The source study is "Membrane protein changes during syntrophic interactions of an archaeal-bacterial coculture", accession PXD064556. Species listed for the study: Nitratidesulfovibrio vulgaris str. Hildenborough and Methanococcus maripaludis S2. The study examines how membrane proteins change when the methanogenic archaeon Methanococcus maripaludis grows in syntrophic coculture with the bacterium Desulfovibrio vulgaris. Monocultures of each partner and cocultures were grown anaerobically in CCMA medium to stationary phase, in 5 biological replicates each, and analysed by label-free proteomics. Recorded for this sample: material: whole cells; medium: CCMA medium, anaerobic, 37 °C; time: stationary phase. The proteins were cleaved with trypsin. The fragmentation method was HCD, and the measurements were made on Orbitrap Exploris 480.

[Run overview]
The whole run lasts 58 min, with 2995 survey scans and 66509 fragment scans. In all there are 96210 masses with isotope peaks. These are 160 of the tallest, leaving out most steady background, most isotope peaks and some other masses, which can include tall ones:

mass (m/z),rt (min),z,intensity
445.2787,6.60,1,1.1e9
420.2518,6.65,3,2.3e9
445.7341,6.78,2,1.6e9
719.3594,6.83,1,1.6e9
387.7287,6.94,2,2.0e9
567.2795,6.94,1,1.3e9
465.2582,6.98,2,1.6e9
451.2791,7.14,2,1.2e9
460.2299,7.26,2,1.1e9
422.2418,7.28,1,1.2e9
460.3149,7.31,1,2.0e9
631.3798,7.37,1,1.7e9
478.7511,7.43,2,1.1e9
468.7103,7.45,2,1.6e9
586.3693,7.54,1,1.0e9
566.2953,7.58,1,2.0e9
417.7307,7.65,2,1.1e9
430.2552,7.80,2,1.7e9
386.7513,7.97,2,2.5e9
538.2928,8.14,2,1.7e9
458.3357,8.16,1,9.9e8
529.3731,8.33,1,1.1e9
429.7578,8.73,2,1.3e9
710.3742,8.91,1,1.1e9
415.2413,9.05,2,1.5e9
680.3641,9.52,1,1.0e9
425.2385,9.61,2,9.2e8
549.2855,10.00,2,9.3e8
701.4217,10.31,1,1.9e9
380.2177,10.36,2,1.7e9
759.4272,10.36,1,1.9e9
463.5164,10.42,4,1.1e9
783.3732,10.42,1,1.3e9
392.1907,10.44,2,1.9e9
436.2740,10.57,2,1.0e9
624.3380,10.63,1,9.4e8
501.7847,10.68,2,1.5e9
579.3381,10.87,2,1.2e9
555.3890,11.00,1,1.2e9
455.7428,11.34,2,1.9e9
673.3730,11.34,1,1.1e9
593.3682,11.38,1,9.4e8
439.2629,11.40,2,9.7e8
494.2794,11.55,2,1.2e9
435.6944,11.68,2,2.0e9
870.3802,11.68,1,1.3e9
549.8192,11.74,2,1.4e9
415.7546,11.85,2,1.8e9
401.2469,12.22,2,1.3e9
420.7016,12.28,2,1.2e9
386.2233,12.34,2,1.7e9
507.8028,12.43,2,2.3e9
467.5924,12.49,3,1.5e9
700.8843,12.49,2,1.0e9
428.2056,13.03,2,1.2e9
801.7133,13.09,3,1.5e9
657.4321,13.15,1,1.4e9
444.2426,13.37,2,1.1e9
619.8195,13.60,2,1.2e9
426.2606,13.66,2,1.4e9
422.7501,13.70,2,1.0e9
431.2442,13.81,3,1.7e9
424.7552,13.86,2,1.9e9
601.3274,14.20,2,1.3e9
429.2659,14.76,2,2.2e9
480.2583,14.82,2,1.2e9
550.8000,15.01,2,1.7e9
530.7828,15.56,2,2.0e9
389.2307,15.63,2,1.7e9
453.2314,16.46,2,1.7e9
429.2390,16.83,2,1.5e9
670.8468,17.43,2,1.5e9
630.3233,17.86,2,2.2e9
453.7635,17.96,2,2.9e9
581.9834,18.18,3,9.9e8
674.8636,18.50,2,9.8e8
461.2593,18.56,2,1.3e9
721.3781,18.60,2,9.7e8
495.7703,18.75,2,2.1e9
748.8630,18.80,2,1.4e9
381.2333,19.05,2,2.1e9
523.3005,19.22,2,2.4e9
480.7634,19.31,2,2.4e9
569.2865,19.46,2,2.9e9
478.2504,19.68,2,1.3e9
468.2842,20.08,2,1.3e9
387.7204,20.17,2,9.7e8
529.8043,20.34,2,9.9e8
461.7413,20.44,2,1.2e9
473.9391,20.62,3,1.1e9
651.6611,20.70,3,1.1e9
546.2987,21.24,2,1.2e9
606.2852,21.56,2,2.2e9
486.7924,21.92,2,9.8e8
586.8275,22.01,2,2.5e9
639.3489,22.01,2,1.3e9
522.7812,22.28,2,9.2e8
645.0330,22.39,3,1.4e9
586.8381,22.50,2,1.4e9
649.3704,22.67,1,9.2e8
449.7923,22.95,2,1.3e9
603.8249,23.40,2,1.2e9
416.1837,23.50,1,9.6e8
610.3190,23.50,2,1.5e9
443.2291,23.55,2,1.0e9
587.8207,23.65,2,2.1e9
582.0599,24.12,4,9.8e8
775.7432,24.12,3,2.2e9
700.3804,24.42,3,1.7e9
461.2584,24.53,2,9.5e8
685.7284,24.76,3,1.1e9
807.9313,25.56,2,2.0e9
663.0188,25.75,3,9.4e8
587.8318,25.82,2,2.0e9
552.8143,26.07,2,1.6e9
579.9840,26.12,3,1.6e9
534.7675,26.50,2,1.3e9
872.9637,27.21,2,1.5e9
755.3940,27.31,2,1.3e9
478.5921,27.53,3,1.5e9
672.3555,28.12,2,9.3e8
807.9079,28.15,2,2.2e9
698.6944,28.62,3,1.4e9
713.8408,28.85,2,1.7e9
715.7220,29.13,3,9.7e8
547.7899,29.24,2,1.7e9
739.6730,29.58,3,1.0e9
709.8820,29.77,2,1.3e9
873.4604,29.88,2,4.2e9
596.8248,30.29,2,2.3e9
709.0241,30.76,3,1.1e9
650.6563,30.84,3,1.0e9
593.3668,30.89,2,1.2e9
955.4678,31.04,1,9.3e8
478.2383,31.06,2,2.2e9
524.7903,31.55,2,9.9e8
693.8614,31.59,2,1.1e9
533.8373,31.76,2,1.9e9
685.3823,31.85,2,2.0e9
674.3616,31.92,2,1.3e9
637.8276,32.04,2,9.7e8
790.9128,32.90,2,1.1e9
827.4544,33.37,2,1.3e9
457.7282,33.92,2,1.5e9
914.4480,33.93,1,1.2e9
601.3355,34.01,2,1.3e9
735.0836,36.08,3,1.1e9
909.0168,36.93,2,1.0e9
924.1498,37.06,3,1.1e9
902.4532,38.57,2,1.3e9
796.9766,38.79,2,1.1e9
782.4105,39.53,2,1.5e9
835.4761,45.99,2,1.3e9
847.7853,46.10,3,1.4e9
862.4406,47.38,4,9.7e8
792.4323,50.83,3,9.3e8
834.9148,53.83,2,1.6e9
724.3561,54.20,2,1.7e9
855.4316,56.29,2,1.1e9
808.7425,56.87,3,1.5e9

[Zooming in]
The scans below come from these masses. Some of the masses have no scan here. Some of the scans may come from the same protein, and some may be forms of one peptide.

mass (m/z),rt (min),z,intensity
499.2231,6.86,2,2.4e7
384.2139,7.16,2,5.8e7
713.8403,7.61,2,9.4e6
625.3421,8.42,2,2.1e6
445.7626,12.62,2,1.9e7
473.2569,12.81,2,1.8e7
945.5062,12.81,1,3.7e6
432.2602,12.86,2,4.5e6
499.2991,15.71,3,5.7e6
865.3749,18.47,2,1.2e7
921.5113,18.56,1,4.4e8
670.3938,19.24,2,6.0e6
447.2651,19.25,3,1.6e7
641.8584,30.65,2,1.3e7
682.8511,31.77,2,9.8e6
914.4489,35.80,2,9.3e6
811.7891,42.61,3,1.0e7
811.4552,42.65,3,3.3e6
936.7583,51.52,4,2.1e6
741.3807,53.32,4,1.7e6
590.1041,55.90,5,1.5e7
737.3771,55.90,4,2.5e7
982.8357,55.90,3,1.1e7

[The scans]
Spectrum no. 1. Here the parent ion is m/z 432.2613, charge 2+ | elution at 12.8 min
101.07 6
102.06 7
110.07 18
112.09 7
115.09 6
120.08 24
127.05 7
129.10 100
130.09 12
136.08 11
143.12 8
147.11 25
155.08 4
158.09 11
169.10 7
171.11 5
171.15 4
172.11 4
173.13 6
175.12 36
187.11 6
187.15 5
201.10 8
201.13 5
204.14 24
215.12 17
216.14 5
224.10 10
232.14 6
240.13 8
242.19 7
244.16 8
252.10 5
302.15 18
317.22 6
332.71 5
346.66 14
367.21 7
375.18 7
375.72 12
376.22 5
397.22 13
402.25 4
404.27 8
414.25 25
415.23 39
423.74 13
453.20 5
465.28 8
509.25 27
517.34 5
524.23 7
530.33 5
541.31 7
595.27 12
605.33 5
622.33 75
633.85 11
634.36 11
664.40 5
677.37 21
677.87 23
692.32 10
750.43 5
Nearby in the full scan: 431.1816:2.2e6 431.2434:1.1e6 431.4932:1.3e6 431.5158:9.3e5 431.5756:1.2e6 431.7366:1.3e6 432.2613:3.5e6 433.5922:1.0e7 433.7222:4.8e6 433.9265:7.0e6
Sequence: LKLGYNR
Certainty: 0.30
Matched peaks: {"112.09": "imm(R-NH3)", "136.08": "imm(Y)", "158.09": "y1-NH3", "175.12": "y1", "242.19": "b2", "423.74": "parent-NH3^2", "509.25": "y4", "622.33": "y5", "750.43": "y6"}

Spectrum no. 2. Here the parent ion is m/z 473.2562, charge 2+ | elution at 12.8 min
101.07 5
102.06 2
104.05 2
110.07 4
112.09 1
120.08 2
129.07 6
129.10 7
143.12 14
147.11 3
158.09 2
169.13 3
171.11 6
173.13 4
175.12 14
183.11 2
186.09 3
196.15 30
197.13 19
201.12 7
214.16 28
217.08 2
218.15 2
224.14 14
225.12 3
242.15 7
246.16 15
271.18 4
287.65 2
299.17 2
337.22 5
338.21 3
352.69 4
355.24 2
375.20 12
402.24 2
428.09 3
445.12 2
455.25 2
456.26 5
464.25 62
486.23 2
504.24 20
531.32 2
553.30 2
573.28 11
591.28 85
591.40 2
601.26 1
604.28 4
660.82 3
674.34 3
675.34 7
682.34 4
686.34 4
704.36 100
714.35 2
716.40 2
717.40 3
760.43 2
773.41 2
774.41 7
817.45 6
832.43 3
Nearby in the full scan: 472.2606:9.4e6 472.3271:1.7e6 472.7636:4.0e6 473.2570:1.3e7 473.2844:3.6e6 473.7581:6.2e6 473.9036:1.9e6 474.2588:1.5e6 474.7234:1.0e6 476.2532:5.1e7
Sequence: QILSEEAR
Certainty: 0.99
Source protein: DNA-binding protein MMP0157 (MMP0157, Q6M0W1, Methanococcus maripaludis)
Matched peaks: {"101.07": "a1", "102.06": "imm(E)", "112.09": "imm(R-NH3)", "158.09": "y1-NH3", "173.13": "internal LS-CO", "175.12": "y1", "183.11": "internal LS-H2O", "201.12": "internal LS", "214.16": "a2", "217.08": "internal SE", "224.14": "b2-H2O", "225.12": "b2-NH3", "242.15": "b2", "246.16": "y2", "337.22": "b3-H2O", "338.21": "b3-NH3", "352.69": "y6^2", "355.24": "b3", "375.20": "y3", "464.25": "parent-H2O^2", "486.23": "y4-H2O", "504.24": "y4", "553.30": "b5-H2O", "591.28": "y5", "682.34": "b6-H2O", "686.34": "y6-H2O", "704.36": "y6", "817.45": "y7"}

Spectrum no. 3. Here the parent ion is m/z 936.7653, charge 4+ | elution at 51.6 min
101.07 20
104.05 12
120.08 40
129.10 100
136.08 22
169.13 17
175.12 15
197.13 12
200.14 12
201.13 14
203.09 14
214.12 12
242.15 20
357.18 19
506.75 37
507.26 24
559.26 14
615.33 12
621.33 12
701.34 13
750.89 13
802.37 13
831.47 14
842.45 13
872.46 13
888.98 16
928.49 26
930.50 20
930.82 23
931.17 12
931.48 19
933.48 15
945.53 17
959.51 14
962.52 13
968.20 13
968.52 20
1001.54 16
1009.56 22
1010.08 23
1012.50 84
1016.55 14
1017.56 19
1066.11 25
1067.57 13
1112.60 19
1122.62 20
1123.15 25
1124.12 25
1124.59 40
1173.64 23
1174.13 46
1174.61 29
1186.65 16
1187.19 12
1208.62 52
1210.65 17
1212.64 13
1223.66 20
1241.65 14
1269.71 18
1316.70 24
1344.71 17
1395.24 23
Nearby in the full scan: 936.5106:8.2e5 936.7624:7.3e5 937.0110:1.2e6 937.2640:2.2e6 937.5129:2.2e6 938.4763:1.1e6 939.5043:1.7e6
Sequence: LAKPQFAEQVEMQLIQLAQAGKLPVPLTDEYFK
Certainty: 0.90
Source protein: DNA-binding protein MMP0157 (MMP0157, Q6M0W1, Methanococcus maripaludis)
Matched peaks: {"101.07": "imm(Q)", "104.05": "imm(M)", "120.08": "imm(F)", "129.10": "y1-H2O", "136.08": "imm(Y)", "197.13": "b4-NH3^2", "357.18": "internal EQV", "506.75": "y8^2", "621.33": "b11^2", "750.89": "b13^2", "802.37": "y6", "888.98": "y16^2", "945.53": "y17^2", "1009.56": "y18^2", "1012.50": "y8", "1066.11": "y19^2", "1112.60": "b10", "1122.62": "y20^2", "1186.65": "y21^2", "1208.62": "y10", "1223.66": "b11-H2O", "1241.65": "b11", "1316.70": "y23^2"}

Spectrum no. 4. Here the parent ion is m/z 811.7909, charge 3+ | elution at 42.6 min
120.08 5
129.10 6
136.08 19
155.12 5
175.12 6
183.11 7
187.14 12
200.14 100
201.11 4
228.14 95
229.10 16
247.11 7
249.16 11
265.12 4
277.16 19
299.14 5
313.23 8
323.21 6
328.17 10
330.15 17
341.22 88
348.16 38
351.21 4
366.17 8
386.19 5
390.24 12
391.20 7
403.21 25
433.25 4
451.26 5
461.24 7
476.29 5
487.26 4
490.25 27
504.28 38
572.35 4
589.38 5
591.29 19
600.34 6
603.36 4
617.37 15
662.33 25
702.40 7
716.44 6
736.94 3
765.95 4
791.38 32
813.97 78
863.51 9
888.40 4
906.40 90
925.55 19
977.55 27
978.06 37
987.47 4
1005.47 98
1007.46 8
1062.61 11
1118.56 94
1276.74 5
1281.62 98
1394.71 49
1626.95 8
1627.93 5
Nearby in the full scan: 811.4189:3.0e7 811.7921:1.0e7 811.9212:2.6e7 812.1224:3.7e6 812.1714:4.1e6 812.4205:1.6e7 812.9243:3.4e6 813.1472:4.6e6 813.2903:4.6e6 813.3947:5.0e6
Sequence: YTTIPMVPGPVTLHPDVLAALAR isolated at M+1
Certainty: 0.90
Source protein: Aminotransferase, class V (DVU_0767, Q72E12, Nitratidesulfovibrio vulgaris)
Matched peaks: {"136.08": "imm(Y)", "175.12": "y1", "247.11": "b2-H2O", "265.12": "b2", "348.16": "b3-H2O", "366.17": "b3", "461.24": "b4-H2O", "736.94": "y14^2", "813.97": "y16^2", "863.51": "y17^2", "925.55": "y9", "977.55": "y19^2", "978.06": "y19^2 M+1", "1062.61": "y10", "1276.74": "y12", "1626.95": "y16"}

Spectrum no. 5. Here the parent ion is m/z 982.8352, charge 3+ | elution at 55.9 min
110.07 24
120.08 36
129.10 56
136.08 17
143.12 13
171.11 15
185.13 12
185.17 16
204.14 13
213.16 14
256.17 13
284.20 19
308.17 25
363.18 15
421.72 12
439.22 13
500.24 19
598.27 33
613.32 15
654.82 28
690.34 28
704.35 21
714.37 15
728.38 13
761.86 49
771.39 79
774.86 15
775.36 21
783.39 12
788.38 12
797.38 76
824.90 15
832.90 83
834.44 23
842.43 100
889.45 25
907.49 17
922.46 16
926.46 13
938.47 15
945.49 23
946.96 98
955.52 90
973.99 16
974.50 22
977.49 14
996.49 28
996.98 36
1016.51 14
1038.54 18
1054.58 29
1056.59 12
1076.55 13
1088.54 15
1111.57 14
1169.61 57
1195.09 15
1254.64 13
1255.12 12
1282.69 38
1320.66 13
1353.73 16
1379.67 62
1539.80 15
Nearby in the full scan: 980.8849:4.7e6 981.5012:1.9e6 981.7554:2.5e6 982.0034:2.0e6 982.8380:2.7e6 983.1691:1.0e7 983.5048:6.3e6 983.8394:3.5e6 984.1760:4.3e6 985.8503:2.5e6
Sequence: IGHMGTQAHFDLVDAALDVIAGTLHGMR
Certainty: 0.99
Source protein: Aminotransferase, class V (DVU_0767, Q72E12, Nitratidesulfovibrio vulgaris)
Matched peaks: {"110.07": "imm(H)", "120.08": "imm(F)", "143.12": "a2", "171.11": "b2", "185.13": "internal AL", "185.17": "internal LV-CO", "213.16": "internal LV", "256.17": "internal AAL", "284.20": "internal VIA", "308.17": "b3", "363.18": "y3", "421.72": "y8^2", "439.22": "b4", "500.24": "y4", "598.27": "b11^2", "613.32": "y5", "654.82": "b12^2", "704.35": "b13^2", "714.37": "y6", "761.86": "b14^2", "771.39": "y7", "788.38": "b15-H2O^2", "797.38": "b15^2", "832.90": "b16^2", "842.43": "y8", "889.45": "b17^2", "946.96": "b18^2", "955.52": "y9", "996.49": "b19^2", "1054.58": "y10", "1088.54": "b21^2", "1111.57": "y21^2", "1169.61": "y11", "1254.64": "y24^2", "1282.69": "y12", "1353.73": "y13", "1379.67": "y26-H2O^2", "1539.80": "y15"}

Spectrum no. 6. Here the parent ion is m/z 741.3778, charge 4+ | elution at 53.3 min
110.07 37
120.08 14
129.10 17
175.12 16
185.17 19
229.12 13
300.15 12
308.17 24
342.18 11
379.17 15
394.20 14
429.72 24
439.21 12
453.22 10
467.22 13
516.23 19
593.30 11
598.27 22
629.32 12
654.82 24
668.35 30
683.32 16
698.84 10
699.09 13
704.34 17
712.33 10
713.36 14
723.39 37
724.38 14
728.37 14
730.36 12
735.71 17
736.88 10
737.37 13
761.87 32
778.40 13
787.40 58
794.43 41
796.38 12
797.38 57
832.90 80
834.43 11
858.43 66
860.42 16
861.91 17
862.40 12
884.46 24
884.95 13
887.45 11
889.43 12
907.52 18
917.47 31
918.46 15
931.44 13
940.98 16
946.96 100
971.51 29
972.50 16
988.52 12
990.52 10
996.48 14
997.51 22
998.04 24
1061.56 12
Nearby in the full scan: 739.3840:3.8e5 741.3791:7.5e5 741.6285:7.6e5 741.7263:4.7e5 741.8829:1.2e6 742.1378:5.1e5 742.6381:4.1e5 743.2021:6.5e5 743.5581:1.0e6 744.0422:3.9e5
Against scan 5, this peptide measures about 16.00 Da heavier. The peaks in common include that scan's b12^2, b13^2, b14^2, b15^2, b16^2, b17^2, b18^2 and b19^2. Shifted by that mass: scan 5's y3 to 379.17, y4 to 516.23, y5 to 629.32, y6 to 730.36, y7 to 787.40.
Sequence: IGHMGTQAHFDLVDAALDVIAGTLHGM[Oxidation]R
Certainty: 0.99
Source protein: Aminotransferase, class V (DVU_0767, Q72E12, Nitratidesulfovibrio vulgaris)
Matched peaks: {"110.07": "imm(H)", "120.08": "imm(F)", "175.12": "y1", "229.12": "internal DL", "300.15": "internal ALD", "308.17": "b3", "379.17": "y3", "394.20": "y7^2", "429.72": "y8^2", "439.21": "b4", "467.22": "b9^2", "516.23": "y4", "593.30": "y11^2", "598.27": "b11^2", "629.32": "y5", "654.82": "b12^2", "698.84": "y26^4", "699.09": "y26^4 M+1", "704.34": "b13^2", "723.39": "y7-CH4SO", "730.36": "y6", "736.88": "parent-H2O^4", "761.87": "b14^2", "778.40": "y15^2", "787.40": "y7", "796.38": "b8", "797.38": "b15^2", "832.90": "b16^2", "858.43": "y8", "884.46": "y17^2", "889.43": "b17^2", "931.44": "y26^3", "946.96": "b18^2", "971.51": "y9", "996.48": "b19^2"}

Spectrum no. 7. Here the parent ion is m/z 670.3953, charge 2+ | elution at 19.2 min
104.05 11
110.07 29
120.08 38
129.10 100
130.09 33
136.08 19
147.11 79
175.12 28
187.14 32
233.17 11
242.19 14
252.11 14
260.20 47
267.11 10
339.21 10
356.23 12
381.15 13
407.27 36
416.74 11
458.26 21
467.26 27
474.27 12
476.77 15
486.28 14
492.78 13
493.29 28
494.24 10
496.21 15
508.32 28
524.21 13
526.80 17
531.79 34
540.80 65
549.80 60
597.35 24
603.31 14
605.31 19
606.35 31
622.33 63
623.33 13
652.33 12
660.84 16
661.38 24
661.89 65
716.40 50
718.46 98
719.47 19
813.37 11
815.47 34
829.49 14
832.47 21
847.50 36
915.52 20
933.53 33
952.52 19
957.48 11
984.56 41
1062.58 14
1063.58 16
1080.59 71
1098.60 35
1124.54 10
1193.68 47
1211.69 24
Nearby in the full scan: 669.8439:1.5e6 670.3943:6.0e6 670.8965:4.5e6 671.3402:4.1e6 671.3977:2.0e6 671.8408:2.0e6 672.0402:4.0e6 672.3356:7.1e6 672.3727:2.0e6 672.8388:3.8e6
Sequence: KLNHEPITFLK
Certainty: 0.99
Source protein: Glutamyl-tRNA reductase (hemA, Q72C23, Nitratidesulfovibrio vulgaris)
Matched peaks: {"110.07": "imm(H)", "120.08": "imm(F)", "129.10": "y1-H2O", "130.09": "y1-NH3", "147.11": "y1", "242.19": "b2", "252.11": "internal NH", "260.20": "y2", "267.11": "internal HE", "339.21": "b3-NH3", "356.23": "b3", "381.15": "internal NHE", "407.27": "y3", "416.74": "b7^2", "458.26": "b8-H2O^2", "467.26": "b8^2", "492.78": "y8^2", "493.29": "b4", "494.24": "internal LNHE", "508.32": "y4", "531.79": "b9-H2O^2", "540.80": "b9^2", "549.80": "y9^2", "597.35": "b10^2", "605.31": "b5-NH3", "606.35": "y10^2", "622.33": "b5", "661.89": "parent-NH3^2", "718.46": "y6", "829.49": "y7-H2O", "832.47": "b7", "847.50": "y7", "915.52": "b8-H2O", "933.53": "b8", "984.56": "y8", "1062.58": "b9-H2O", "1063.58": "b9-H2O M+1", "1080.59": "b9", "1098.60": "y9", "1193.68": "b10", "1211.69": "y10"}

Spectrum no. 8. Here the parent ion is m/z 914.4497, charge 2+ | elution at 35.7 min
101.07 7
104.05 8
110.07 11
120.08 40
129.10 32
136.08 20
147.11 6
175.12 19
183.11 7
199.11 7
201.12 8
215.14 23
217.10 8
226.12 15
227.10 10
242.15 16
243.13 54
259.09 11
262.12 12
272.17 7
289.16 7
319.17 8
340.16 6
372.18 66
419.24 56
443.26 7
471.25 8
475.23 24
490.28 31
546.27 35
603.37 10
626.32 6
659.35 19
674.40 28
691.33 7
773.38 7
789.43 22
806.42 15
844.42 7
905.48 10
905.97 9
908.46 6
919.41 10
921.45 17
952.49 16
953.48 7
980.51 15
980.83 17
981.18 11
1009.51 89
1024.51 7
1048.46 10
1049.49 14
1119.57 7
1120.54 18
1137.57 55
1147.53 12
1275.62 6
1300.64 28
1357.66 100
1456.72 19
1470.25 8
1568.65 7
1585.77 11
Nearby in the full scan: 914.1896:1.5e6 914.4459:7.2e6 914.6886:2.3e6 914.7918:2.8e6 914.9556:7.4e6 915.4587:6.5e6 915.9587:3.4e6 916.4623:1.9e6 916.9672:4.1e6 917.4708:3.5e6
Sequence: IEEVGYQGYDALAPFR
Certainty: 0.99
Source protein: Aminotransferase, class V (DVU_0767, Q72E12, Nitratidesulfovibrio vulgaris)
Matched peaks: {"101.07": "imm(Q)", "120.08": "imm(F)", "136.08": "imm(Y)", "175.12": "y1", "215.14": "a2", "243.13": "b2", "259.09": "internal EE", "372.18": "b3", "419.24": "y3", "443.26": "a4", "471.25": "b4", "490.28": "y4", "603.37": "y5", "674.40": "y6", "691.33": "b6", "789.43": "y7", "952.49": "y8", "1009.51": "y9", "1119.57": "y10-H2O", "1120.54": "y10-NH3", "1137.57": "y10", "1300.64": "y11", "1357.66": "y12", "1456.72": "y13", "1585.77": "y14"}

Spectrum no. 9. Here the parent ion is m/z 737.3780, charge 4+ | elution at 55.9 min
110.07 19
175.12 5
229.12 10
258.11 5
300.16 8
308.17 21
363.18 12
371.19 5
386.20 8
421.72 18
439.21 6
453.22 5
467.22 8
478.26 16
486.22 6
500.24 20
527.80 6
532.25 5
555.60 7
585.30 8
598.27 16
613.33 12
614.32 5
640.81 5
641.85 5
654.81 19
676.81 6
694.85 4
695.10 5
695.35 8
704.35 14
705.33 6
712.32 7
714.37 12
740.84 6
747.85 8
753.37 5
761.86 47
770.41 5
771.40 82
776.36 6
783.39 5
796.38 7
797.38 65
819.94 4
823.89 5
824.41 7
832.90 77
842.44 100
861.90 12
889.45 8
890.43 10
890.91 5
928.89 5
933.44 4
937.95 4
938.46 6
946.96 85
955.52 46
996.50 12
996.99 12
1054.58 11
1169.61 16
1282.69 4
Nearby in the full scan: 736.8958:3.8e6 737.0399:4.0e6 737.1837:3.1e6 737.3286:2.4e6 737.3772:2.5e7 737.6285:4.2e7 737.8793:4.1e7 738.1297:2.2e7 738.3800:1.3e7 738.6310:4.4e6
Same neutral mass as scan 5, at another charge and at about the same time. Recurring here: that scan's y6, y7, y8, y8^2, y9, y10, y11 and y12.
Sequence: IGHMGTQAHFDLVDAALDVIAGTLHGMR
Certainty: 0.99
Source protein: Aminotransferase, class V (DVU_0767, Q72E12, Nitratidesulfovibrio vulgaris)
Matched peaks: {"110.07": "imm(H)", "175.12": "y1", "229.12": "internal DL", "258.11": "internal DAA", "300.16": "internal ALD", "308.17": "b3", "363.18": "y3", "386.20": "y7^2", "421.72": "y8^2", "439.21": "b4", "467.22": "b9^2", "478.26": "y9^2", "500.24": "y4", "527.80": "y10^2", "555.60": "b16^3", "598.27": "b11^2", "613.33": "y5", "654.81": "b12^2", "694.85": "y26^4", "695.10": "y26^4 M+1", "695.35": "b13-H2O^2", "704.35": "b13^2", "714.37": "y6", "761.86": "b14^2", "770.41": "y15^2", "771.40": "y7", "796.38": "b8", "797.38": "b15^2", "819.94": "y16^2", "823.89": "b16-H2O^2", "832.90": "b16^2", "842.44": "y8", "889.45": "b17^2", "933.44": "b9", "937.95": "b18-H2O^2", "946.96": "b18^2", "955.52": "y9", "1054.58": "y10", "1169.61": "y11", "1282.69": "y12"}

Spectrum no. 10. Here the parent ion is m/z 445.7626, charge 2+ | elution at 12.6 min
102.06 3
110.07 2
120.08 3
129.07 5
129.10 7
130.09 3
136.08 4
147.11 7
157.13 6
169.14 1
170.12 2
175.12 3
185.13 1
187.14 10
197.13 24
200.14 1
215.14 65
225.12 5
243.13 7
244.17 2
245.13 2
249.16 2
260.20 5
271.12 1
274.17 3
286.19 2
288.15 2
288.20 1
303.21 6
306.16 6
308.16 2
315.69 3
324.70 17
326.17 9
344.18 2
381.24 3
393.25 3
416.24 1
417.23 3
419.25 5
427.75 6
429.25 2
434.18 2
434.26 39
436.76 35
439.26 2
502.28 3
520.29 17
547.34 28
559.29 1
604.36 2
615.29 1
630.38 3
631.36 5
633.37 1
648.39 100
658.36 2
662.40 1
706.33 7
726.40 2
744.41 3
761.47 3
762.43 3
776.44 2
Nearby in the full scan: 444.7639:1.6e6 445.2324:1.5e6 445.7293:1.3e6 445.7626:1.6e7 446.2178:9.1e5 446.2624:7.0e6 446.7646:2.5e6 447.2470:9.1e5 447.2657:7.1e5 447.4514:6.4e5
Sequence: EITIMRK
Certainty: 0.99
Source protein: DNA-binding protein MMP0157 (MMP0157, Q6M0W1, Methanococcus maripaludis)
Matched peaks: {"102.06": "a1", "129.10": "y1-H2O", "130.09": "y1-NH3", "147.11": "y1", "215.14": "a2", "225.12": "b2-H2O", "243.13": "b2", "274.17": "y4^2", "286.19": "y2-NH3", "288.15": "internal MR", "303.21": "y2", "315.69": "y5-H2O^2", "324.70": "y5^2", "326.17": "b3-H2O", "344.18": "b3", "381.24": "y6^2", "416.24": "y3-H2O", "417.23": "y3-NH3", "434.26": "y3", "436.76": "parent-H2O^2", "439.26": "b4-H2O", "502.28": "internal TIMR", "547.34": "y4", "630.38": "y5-H2O", "631.36": "y5-NH3", "648.39": "y5", "726.40": "b6-H2O", "744.41": "b6"}

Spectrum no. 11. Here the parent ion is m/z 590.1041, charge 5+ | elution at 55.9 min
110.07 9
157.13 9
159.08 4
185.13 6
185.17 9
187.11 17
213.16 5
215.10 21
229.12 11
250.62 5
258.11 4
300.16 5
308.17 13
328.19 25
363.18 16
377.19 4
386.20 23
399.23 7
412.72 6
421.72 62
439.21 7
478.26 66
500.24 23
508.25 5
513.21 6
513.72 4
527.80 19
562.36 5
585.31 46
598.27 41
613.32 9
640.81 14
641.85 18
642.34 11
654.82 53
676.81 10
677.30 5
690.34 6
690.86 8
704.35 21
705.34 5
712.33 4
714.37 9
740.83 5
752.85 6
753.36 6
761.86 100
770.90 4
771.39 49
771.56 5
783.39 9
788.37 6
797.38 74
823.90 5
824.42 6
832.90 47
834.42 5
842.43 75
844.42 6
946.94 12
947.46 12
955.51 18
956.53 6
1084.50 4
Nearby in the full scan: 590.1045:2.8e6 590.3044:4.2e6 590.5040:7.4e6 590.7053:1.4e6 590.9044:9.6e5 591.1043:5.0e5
Same neutral mass as scan 5, at another charge and at about the same time. Recurring here: scan 5's y3, y4, y5, y6, y7, y8, y8^2 and y9.
Sequence: IGHMGTQAHFDLVDAALDVIAGTLHGMR
Certainty: 0.99
Source protein: Aminotransferase, class V (DVU_0767, Q72E12, Nitratidesulfovibrio vulgaris)
Matched peaks: {"110.07": "imm(H)", "157.13": "internal AL-CO", "159.08": "internal GT", "185.13": "internal AL", "185.17": "internal LV-CO", "187.11": "internal VD-CO", "213.16": "internal LV", "215.10": "internal VD", "229.12": "internal DL", "250.62": "y4^2", "258.11": "internal DAA", "300.16": "internal ALD", "308.17": "b3", "328.19": "internal DLV", "363.18": "y3", "377.19": "y7-H2O^2", "386.20": "y7^2", "399.23": "internal LVDA", "412.72": "y8-H2O^2", "421.72": "y8^2", "439.21": "b4", "478.26": "y9^2", "500.24": "y4", "508.25": "b14^3", "527.80": "y10^2", "585.31": "y11^2", "598.27": "b11^2", "613.32": "y5", "641.85": "y12^2", "654.82": "b12^2", "704.35": "b13^2", "714.37": "y6", "752.85": "b14-H2O^2", "761.86": "b14^2", "771.39": "y7", "788.37": "b15-H2O^2", "797.38": "b15^2", "823.90": "b16-H2O^2", "824.42": "y8-H2O", "832.90": "b16^2", "842.43": "y8", "946.94": "b18^2", "955.51": "y9"}

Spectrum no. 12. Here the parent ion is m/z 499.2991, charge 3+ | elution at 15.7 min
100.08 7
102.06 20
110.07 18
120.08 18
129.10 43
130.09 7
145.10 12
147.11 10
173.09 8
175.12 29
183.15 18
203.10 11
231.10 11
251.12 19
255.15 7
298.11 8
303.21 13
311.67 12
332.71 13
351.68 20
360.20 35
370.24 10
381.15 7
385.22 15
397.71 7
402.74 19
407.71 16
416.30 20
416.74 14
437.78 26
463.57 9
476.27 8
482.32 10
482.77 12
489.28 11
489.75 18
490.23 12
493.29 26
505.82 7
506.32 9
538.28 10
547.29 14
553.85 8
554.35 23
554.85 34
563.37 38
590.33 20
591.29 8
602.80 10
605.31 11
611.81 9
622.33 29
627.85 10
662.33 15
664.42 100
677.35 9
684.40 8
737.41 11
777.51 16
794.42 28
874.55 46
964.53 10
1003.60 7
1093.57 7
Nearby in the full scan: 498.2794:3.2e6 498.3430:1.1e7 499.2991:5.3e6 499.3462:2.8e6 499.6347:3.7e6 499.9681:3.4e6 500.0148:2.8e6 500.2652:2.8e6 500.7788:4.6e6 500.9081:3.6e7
Against scan 7, this peptide measures about 156.10 Da heavier. Shared peaks include scan 7's b4, b5 and b7^2. Moved by the same mass: that scan's y1 to 303.21 (y2 here), y2 to 416.30 (y3 here), y3 to 563.37 (y4 here), y4 to 664.42 (y5 here), y6 to 874.55 (y7 here).
Sequence: KLNHEPITFLKR
Certainty: 0.99
Source protein: Glutamyl-tRNA reductase (hemA, Q72C23, Nitratidesulfovibrio vulgaris)
Matched peaks: {"102.06": "imm(E)", "110.07": "imm(H)", "120.08": "imm(F)", "175.12": "y1", "303.21": "y2", "311.67": "b5^2", "332.71": "y5^2", "351.68": "b6-NH3^2", "360.20": "b6^2", "381.15": "internal NHE", "416.30": "y3", "416.74": "b7^2", "437.78": "y7^2", "476.27": "b4-NH3", "493.29": "b4", "563.37": "y4", "605.31": "b5-NH3", "622.33": "b5", "627.85": "y10^2", "664.42": "y5", "684.40": "y11^2", "777.51": "y6", "874.55": "y7", "1003.60": "y8"}

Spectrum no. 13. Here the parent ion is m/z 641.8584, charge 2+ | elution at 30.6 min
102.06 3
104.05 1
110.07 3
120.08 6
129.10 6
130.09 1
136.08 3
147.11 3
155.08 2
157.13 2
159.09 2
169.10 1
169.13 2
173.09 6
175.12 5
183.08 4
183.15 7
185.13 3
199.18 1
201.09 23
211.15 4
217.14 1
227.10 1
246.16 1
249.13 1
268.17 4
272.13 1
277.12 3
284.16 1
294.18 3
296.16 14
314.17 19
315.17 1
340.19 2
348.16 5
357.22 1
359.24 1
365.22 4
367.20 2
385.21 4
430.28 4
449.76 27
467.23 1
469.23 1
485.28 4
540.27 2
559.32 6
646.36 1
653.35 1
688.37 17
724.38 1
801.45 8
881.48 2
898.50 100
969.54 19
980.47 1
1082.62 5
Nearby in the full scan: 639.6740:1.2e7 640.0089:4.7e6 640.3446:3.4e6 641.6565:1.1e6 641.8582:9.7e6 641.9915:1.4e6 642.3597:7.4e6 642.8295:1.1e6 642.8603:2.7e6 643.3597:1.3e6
Sequence: EALAPIEEAIAR
Certainty: 0.99
Source protein: Aminotransferase, class V (DVU_0767, Q72E12, Nitratidesulfovibrio vulgaris)
Matched peaks: {"102.06": "a1", "157.13": "internal AL-CO", "169.10": "internal AP", "173.09": "a2", "175.12": "y1", "183.08": "b2-H2O", "183.15": "internal PI-CO", "185.13": "internal AL", "201.09": "b2", "211.15": "internal PI", "246.16": "y2", "296.16": "b3-H2O", "314.17": "b3", "340.19": "internal PIE", "357.22": "a4", "359.24": "y3", "367.20": "b4-H2O", "385.21": "b4", "430.28": "y4", "449.76": "y8^2", "469.23": "internal PIEE", "485.28": "y9^2", "540.27": "internal PIEEA", "559.32": "y5", "653.35": "internal PIEEAI", "688.37": "y6", "801.45": "y7", "881.48": "y8-NH3", "898.50": "y8", "969.54": "y9", "1082.62": "y10"}

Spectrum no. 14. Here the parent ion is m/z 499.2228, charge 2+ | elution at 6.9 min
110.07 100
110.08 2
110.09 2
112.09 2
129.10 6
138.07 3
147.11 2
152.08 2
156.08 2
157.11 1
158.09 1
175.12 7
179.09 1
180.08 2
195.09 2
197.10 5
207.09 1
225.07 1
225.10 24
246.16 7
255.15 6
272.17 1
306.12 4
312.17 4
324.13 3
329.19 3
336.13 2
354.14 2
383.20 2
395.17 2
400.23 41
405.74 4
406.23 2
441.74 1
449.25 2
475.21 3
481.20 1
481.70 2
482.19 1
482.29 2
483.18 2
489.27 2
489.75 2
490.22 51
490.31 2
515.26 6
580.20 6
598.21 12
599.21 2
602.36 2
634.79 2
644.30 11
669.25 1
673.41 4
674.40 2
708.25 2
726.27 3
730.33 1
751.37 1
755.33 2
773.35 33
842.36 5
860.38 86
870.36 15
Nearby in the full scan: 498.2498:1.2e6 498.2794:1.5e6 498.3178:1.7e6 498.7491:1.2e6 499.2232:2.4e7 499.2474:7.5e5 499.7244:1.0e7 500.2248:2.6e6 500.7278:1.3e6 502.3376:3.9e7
Sequence: HSEEDAGPR
Certainty: 0.99
Source protein: Glutamyl-tRNA reductase (hemA, Q72C23, Nitratidesulfovibrio vulgaris)
Matched peaks: {"110.07": "imm(H)", "112.09": "imm(R-NH3)", "157.11": "y1-H2O", "158.09": "y1-NH3", "175.12": "y1", "197.10": "a2", "207.09": "b2-H2O", "225.10": "b2", "255.15": "y2-NH3", "272.17": "y2", "312.17": "y3-NH3", "329.19": "y3", "336.13": "b3-H2O", "354.14": "b3", "383.20": "y4-NH3", "400.23": "y4", "483.18": "b4", "490.22": "parent-H2O^2", "515.26": "y5", "580.20": "b5-H2O", "598.21": "b5", "644.30": "y6", "669.25": "b6", "726.27": "b7", "755.33": "y7-H2O", "773.35": "y7", "842.36": "y8-H2O", "860.38": "y8"}

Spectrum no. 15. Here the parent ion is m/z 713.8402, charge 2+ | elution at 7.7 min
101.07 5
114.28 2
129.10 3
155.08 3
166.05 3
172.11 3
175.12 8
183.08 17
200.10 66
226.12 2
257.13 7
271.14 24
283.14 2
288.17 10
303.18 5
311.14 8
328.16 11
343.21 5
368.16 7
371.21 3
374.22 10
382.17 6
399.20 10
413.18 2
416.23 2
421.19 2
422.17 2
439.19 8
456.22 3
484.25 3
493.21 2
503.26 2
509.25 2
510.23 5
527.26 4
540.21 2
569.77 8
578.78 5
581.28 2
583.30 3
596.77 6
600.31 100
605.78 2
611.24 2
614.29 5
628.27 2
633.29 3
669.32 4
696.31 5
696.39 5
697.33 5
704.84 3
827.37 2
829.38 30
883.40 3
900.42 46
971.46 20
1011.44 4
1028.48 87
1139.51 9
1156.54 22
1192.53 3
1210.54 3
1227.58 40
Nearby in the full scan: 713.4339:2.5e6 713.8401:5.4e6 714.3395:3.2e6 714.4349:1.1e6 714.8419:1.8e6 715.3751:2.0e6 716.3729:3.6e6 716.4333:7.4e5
Sequence: AQAQGAANDPEAQR
Certainty: 0.99
Source protein: DNA-binding protein MMP0157 (MMP0157, Q6M0W1, Methanococcus maripaludis)
Matched peaks: {"101.07": "imm(Q)", "172.11": "a2", "175.12": "y1", "183.08": "b2-NH3", "200.10": "b2", "257.13": "internal AQG", "271.14": "b3", "303.18": "y2", "328.16": "internal QAQ", "371.21": "a4", "374.22": "y3", "382.17": "b4-NH3", "399.20": "b4", "439.19": "b5-NH3", "456.22": "b5", "503.26": "y4", "509.25": "b6-H2O", "510.23": "b6-NH3", "527.26": "b6", "569.77": "y11-H2O^2", "578.78": "y11^2", "581.28": "b7-NH3", "600.31": "y5", "605.78": "y12-NH3^2", "614.29": "y12^2", "669.32": "y13-H2O^2", "697.33": "y6-H2O", "704.84": "parent-H2O^2", "827.37": "b9", "829.38": "y7", "883.40": "y8-NH3", "900.42": "y8", "971.46": "y9", "1028.48": "y10", "1139.51": "y11-NH3", "1156.54": "y11", "1210.54": "y12-NH3", "1227.58": "y12"}

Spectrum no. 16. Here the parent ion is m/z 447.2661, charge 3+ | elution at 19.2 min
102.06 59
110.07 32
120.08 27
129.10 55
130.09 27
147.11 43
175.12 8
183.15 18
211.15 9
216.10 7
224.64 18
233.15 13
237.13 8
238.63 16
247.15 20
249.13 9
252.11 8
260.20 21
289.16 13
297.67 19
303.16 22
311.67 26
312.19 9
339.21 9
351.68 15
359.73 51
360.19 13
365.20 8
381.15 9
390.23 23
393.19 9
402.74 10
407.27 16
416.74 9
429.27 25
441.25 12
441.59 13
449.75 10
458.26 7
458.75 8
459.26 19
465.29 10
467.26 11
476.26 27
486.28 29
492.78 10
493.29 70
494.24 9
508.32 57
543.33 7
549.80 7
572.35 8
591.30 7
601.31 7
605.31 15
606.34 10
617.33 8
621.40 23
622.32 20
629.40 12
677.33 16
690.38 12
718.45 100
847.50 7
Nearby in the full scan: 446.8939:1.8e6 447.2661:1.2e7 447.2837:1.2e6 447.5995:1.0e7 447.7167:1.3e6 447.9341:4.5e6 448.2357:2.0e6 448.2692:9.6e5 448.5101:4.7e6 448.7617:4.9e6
The same neutral mass as scan 7, at another charge and at about the same time. Recurring here: scan 7's y2, y3, y4, y6, y7, y8^2, y9^2 and y10^2.
Sequence: KLNHEPITFLK
Certainty: 0.99
Source protein: Glutamyl-tRNA reductase (hemA, Q72C23, Nitratidesulfovibrio vulgaris)
Matched peaks: {"102.06": "imm(E)", "110.07": "imm(H)", "120.08": "imm(F)", "129.10": "y1-H2O", "130.09": "y1-NH3", "147.11": "y1", "183.15": "internal PI-CO", "211.15": "internal PI", "238.63": "b4-NH3^2", "247.15": "b4^2", "249.13": "internal TF", "252.11": "internal NH", "260.20": "y2", "303.16": "b5-NH3^2", "311.67": "b5^2", "339.21": "b3-NH3", "351.68": "b6-NH3^2", "359.73": "y6^2", "365.20": "internal LNH", "381.15": "internal NHE", "407.27": "y3", "416.74": "b7^2", "441.59": "parent-NH3^3", "458.26": "b8-H2O^2", "458.75": "b8-NH3^2", "459.26": "internal PITF", "465.29": "a4", "467.26": "b8^2", "476.26": "b4-NH3", "492.78": "y8^2", "493.29": "b4", "494.24": "internal LNHE", "508.32": "y4", "549.80": "y9^2", "572.35": "internal PITFL", "605.31": "b5-NH3", "606.34": "y10^2", "621.40": "y5", "718.45": "y6", "847.50": "y7"}

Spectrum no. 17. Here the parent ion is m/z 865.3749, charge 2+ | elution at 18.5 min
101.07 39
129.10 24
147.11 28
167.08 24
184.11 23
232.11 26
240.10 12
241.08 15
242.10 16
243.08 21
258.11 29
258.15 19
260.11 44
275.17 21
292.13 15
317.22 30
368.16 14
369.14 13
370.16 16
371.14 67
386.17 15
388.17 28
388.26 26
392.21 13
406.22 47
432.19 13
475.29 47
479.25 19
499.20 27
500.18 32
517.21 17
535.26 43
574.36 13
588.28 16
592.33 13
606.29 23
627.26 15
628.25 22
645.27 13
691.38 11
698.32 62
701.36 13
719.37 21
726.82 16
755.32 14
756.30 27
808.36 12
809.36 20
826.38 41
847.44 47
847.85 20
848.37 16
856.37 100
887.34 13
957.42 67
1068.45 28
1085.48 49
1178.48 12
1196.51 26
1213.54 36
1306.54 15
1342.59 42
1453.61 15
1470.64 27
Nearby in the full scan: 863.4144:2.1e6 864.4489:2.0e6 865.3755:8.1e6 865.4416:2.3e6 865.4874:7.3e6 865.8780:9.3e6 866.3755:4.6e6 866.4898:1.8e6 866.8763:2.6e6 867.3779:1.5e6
Sequence: QMQEQQMQYEMQK
Certainty: 0.99
Source protein: DNA-binding protein MMP0157 (MMP0157, Q6M0W1, Methanococcus maripaludis)
Matched peaks: {"101.07": "a1", "129.10": "y1-H2O", "147.11": "y1", "232.11": "a2", "240.10": "internal QE-H2O", "242.10": "b2-H2O", "243.08": "b2-NH3", "258.11": "internal QE", "258.15": "y2-NH3", "260.11": "b2", "275.17": "y2", "292.13": "internal QY", "368.16": "internal QEQ-H2O", "370.16": "b3-H2O", "371.14": "b3-NH3", "386.17": "internal QEQ", "388.17": "b3", "406.22": "y3", "499.20": "b4-H2O", "500.18": "b4-NH3", "517.21": "b4", "535.26": "y4", "627.26": "b5-H2O", "628.25": "b5-NH3", "645.27": "b5", "698.32": "y5", "726.82": "y11-H2O^2", "755.32": "b6-H2O", "756.30": "b6-NH3", "809.36": "y6-NH3", "826.38": "y6", "856.37": "parent-H2O^2", "887.34": "b7-NH3", "957.42": "y7", "1068.45": "y8-NH3", "1085.48": "y8", "1178.48": "b9-NH3", "1196.51": "y9-NH3", "1213.54": "y9", "1342.59": "y10", "1453.61": "y11-NH3", "1470.64": "y11"}

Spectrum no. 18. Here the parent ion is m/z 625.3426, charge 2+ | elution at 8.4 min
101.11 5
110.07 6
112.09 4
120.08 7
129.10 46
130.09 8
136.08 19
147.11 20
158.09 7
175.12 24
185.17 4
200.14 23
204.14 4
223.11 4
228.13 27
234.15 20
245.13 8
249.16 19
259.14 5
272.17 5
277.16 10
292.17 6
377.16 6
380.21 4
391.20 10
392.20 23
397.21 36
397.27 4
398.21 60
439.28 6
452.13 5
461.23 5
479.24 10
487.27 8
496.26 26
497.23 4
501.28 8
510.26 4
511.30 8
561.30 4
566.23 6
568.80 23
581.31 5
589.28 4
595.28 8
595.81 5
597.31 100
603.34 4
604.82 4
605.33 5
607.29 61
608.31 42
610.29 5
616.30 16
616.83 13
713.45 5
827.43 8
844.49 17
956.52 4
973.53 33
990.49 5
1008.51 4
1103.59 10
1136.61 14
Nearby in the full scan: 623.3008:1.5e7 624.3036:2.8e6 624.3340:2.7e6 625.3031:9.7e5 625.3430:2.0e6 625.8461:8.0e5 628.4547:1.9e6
Sequence: IYEMNRPAKK
Certainty: 0.98
Source protein: DNA-binding protein MMP0157 (MMP0157, Q6M0W1, Methanococcus maripaludis)
Matched peaks: {"101.11": "imm(K)", "112.09": "imm(R-NH3)", "129.10": "y1-H2O", "130.09": "y1-NH3", "136.08": "imm(Y)", "147.11": "y1", "249.16": "a2", "259.14": "b2-H2O", "277.16": "b2", "479.24": "b8-H2O^2", "487.27": "y8^2", "568.80": "y9^2", "616.83": "parent-NH3^2", "713.45": "y6", "844.49": "y7", "956.52": "y8-NH3", "973.53": "y8", "1103.59": "b9", "1136.61": "y9"}

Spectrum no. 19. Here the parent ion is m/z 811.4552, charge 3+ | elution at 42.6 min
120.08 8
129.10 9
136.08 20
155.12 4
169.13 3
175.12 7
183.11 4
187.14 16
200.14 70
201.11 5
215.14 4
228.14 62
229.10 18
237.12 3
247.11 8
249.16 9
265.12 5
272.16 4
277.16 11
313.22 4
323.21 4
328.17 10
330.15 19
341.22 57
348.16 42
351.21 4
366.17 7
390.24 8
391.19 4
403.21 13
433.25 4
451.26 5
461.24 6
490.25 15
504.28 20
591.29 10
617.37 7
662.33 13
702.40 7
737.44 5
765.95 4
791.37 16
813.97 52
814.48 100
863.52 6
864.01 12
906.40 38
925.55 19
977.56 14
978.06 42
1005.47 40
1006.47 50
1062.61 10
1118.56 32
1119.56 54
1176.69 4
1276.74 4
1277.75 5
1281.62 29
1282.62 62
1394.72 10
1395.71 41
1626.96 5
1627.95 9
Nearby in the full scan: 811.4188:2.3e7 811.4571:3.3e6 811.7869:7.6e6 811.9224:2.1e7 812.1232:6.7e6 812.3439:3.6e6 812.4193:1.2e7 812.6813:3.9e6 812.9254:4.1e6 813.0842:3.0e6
Sequence: YTTIPMVPGPVTLHPDVLAALAR
Certainty: 0.90
Source protein: Aminotransferase, class V (DVU_0767, Q72E12, Nitratidesulfovibrio vulgaris)
Matched peaks: {"136.08": "imm(Y)", "175.12": "y1", "237.12": "a2", "247.11": "b2-H2O", "265.12": "b2", "348.16": "b3-H2O", "366.17": "b3", "461.24": "b4-H2O", "813.97": "y16^2", "814.48": "y16^2 M+1", "863.52": "y17^2", "925.55": "y9", "977.56": "y19^2", "1062.61": "y10", "1276.74": "y12", "1277.75": "y12 M+1", "1626.96": "y16"}
Probably mixed in: NILYLVDEATSPMR (2+), giving b2 228.14, b3 341.22, y3 403.21, y4 490.25, b4 504.28, y5 591.29, b5 617.37, y6 662.33, y7 791.37, y8 906.40, y9 1005.47, y10 1118.56, y11 1281.62

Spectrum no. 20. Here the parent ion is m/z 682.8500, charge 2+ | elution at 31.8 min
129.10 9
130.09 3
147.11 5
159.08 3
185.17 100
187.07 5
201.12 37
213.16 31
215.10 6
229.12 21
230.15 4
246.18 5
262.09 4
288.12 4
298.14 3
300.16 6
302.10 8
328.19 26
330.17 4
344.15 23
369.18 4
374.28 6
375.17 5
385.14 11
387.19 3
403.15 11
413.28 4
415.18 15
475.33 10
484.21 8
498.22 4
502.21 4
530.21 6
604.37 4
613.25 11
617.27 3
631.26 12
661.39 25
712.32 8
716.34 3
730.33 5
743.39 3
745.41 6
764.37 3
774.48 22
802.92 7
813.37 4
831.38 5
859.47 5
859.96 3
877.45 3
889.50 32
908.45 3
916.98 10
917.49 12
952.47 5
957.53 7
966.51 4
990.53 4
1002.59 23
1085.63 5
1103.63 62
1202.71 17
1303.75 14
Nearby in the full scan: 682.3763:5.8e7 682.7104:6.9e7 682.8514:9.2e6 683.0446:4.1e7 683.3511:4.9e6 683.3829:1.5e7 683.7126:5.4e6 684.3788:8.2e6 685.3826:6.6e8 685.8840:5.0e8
Sequence: DLAITGSFGPMAGK
Certainty: 0.90
Source protein: Aminotransferase, class V (DVU_0767, Q72E12, Nitratidesulfovibrio vulgaris)
Matched peaks: {"129.10": "y1-H2O", "130.09": "y1-NH3", "147.11": "y1", "201.12": "a2", "229.12": "b2", "300.16": "b3", "952.47": "y10"}
Probably mixed in: IVDIDADTVTLDLGETKVK (3+), giving b2 213.16, y2 246.18, b3 328.19, y3 374.28, y4 475.33, y5 604.37, y6 661.39, y7 774.48, y8 889.50, y9 1002.59, y10 1103.63, y11 1202.71, y12 1303.75

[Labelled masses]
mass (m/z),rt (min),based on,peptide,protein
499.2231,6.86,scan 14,HSEEDAGPR,hemA
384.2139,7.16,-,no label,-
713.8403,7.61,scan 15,AQAQGAANDPEAQR,MMP0157
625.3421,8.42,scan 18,IYEMNRPAKK,MMP0157
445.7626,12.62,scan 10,EITIMRK,MMP0157
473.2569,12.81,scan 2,QILSEEAR,MMP0157
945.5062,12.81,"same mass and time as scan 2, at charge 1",QILSEEAR,MMP0157
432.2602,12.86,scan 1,LKLGYNR (only a guess),-
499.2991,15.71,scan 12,KLNHEPITFLKR,hemA
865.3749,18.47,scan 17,QMQEQQMQYEMQK,MMP0157
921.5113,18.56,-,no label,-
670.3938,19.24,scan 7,KLNHEPITFLK,hemA
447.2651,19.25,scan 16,KLNHEPITFLK,hemA
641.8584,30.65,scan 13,EALAPIEEAIAR,"Aminotransferase, class V (Q72E12)"
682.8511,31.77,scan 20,DLAITGSFGPMAGK,"Aminotransferase, class V (Q72E12)"
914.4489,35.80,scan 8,IEEVGYQGYDALAPFR,"Aminotransferase, class V (Q72E12)"
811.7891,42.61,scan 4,YTTIPMVPGPVTLHPDVLAALAR isolated at M+1,"Aminotransferase, class V (Q72E12)"
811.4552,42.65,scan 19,YTTIPMVPGPVTLHPDVLAALAR,"Aminotransferase, class V (Q72E12)"
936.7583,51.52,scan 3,LAKPQFAEQVEMQLIQLAQAGKLPVPLTDEYFK,MMP0157
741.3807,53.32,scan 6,IGHMGTQAHFDLVDAALDVIAGTLHGM[Oxidation]R,"Aminotransferase, class V (Q72E12)"
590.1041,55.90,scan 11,IGHMGTQAHFDLVDAALDVIAGTLHGMR,"Aminotransferase, class V (Q72E12)"
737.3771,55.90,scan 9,IGHMGTQAHFDLVDAALDVIAGTLHGMR,"Aminotransferase, class V (Q72E12)"
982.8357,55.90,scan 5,IGHMGTQAHFDLVDAALDVIAGTLHGMR,"Aminotransferase, class V (Q72E12)"

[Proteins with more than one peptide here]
- Scans 2, 3, 10, 15, 17 and 18: 6 peptides of DNA-binding protein MMP0157 (MMP0157, Q6M0W1, Methanococcus maripaludis). These scans cover residues 18-44, 50-57, 65-97 and 103-119 of its 119 residues.
- Scans 4, 5, 6, 8, 9, 11, 13, 19 and 20: 5 peptides of Aminotransferase, class V (DVU_0767, Q72E12, Nitratidesulfovibrio vulgaris). These scans cover residues 3-25, 121-132, 218-233, 324-337 and 341-368 of its 368 residues.
- Scans 7, 12, 14 and 16: 3 peptides of Glutamyl-tRNA reductase (hemA, Q72C23, Nitratidesulfovibrio vulgaris). These scans cover residues 388-399 and 401-409 of its 440 residues.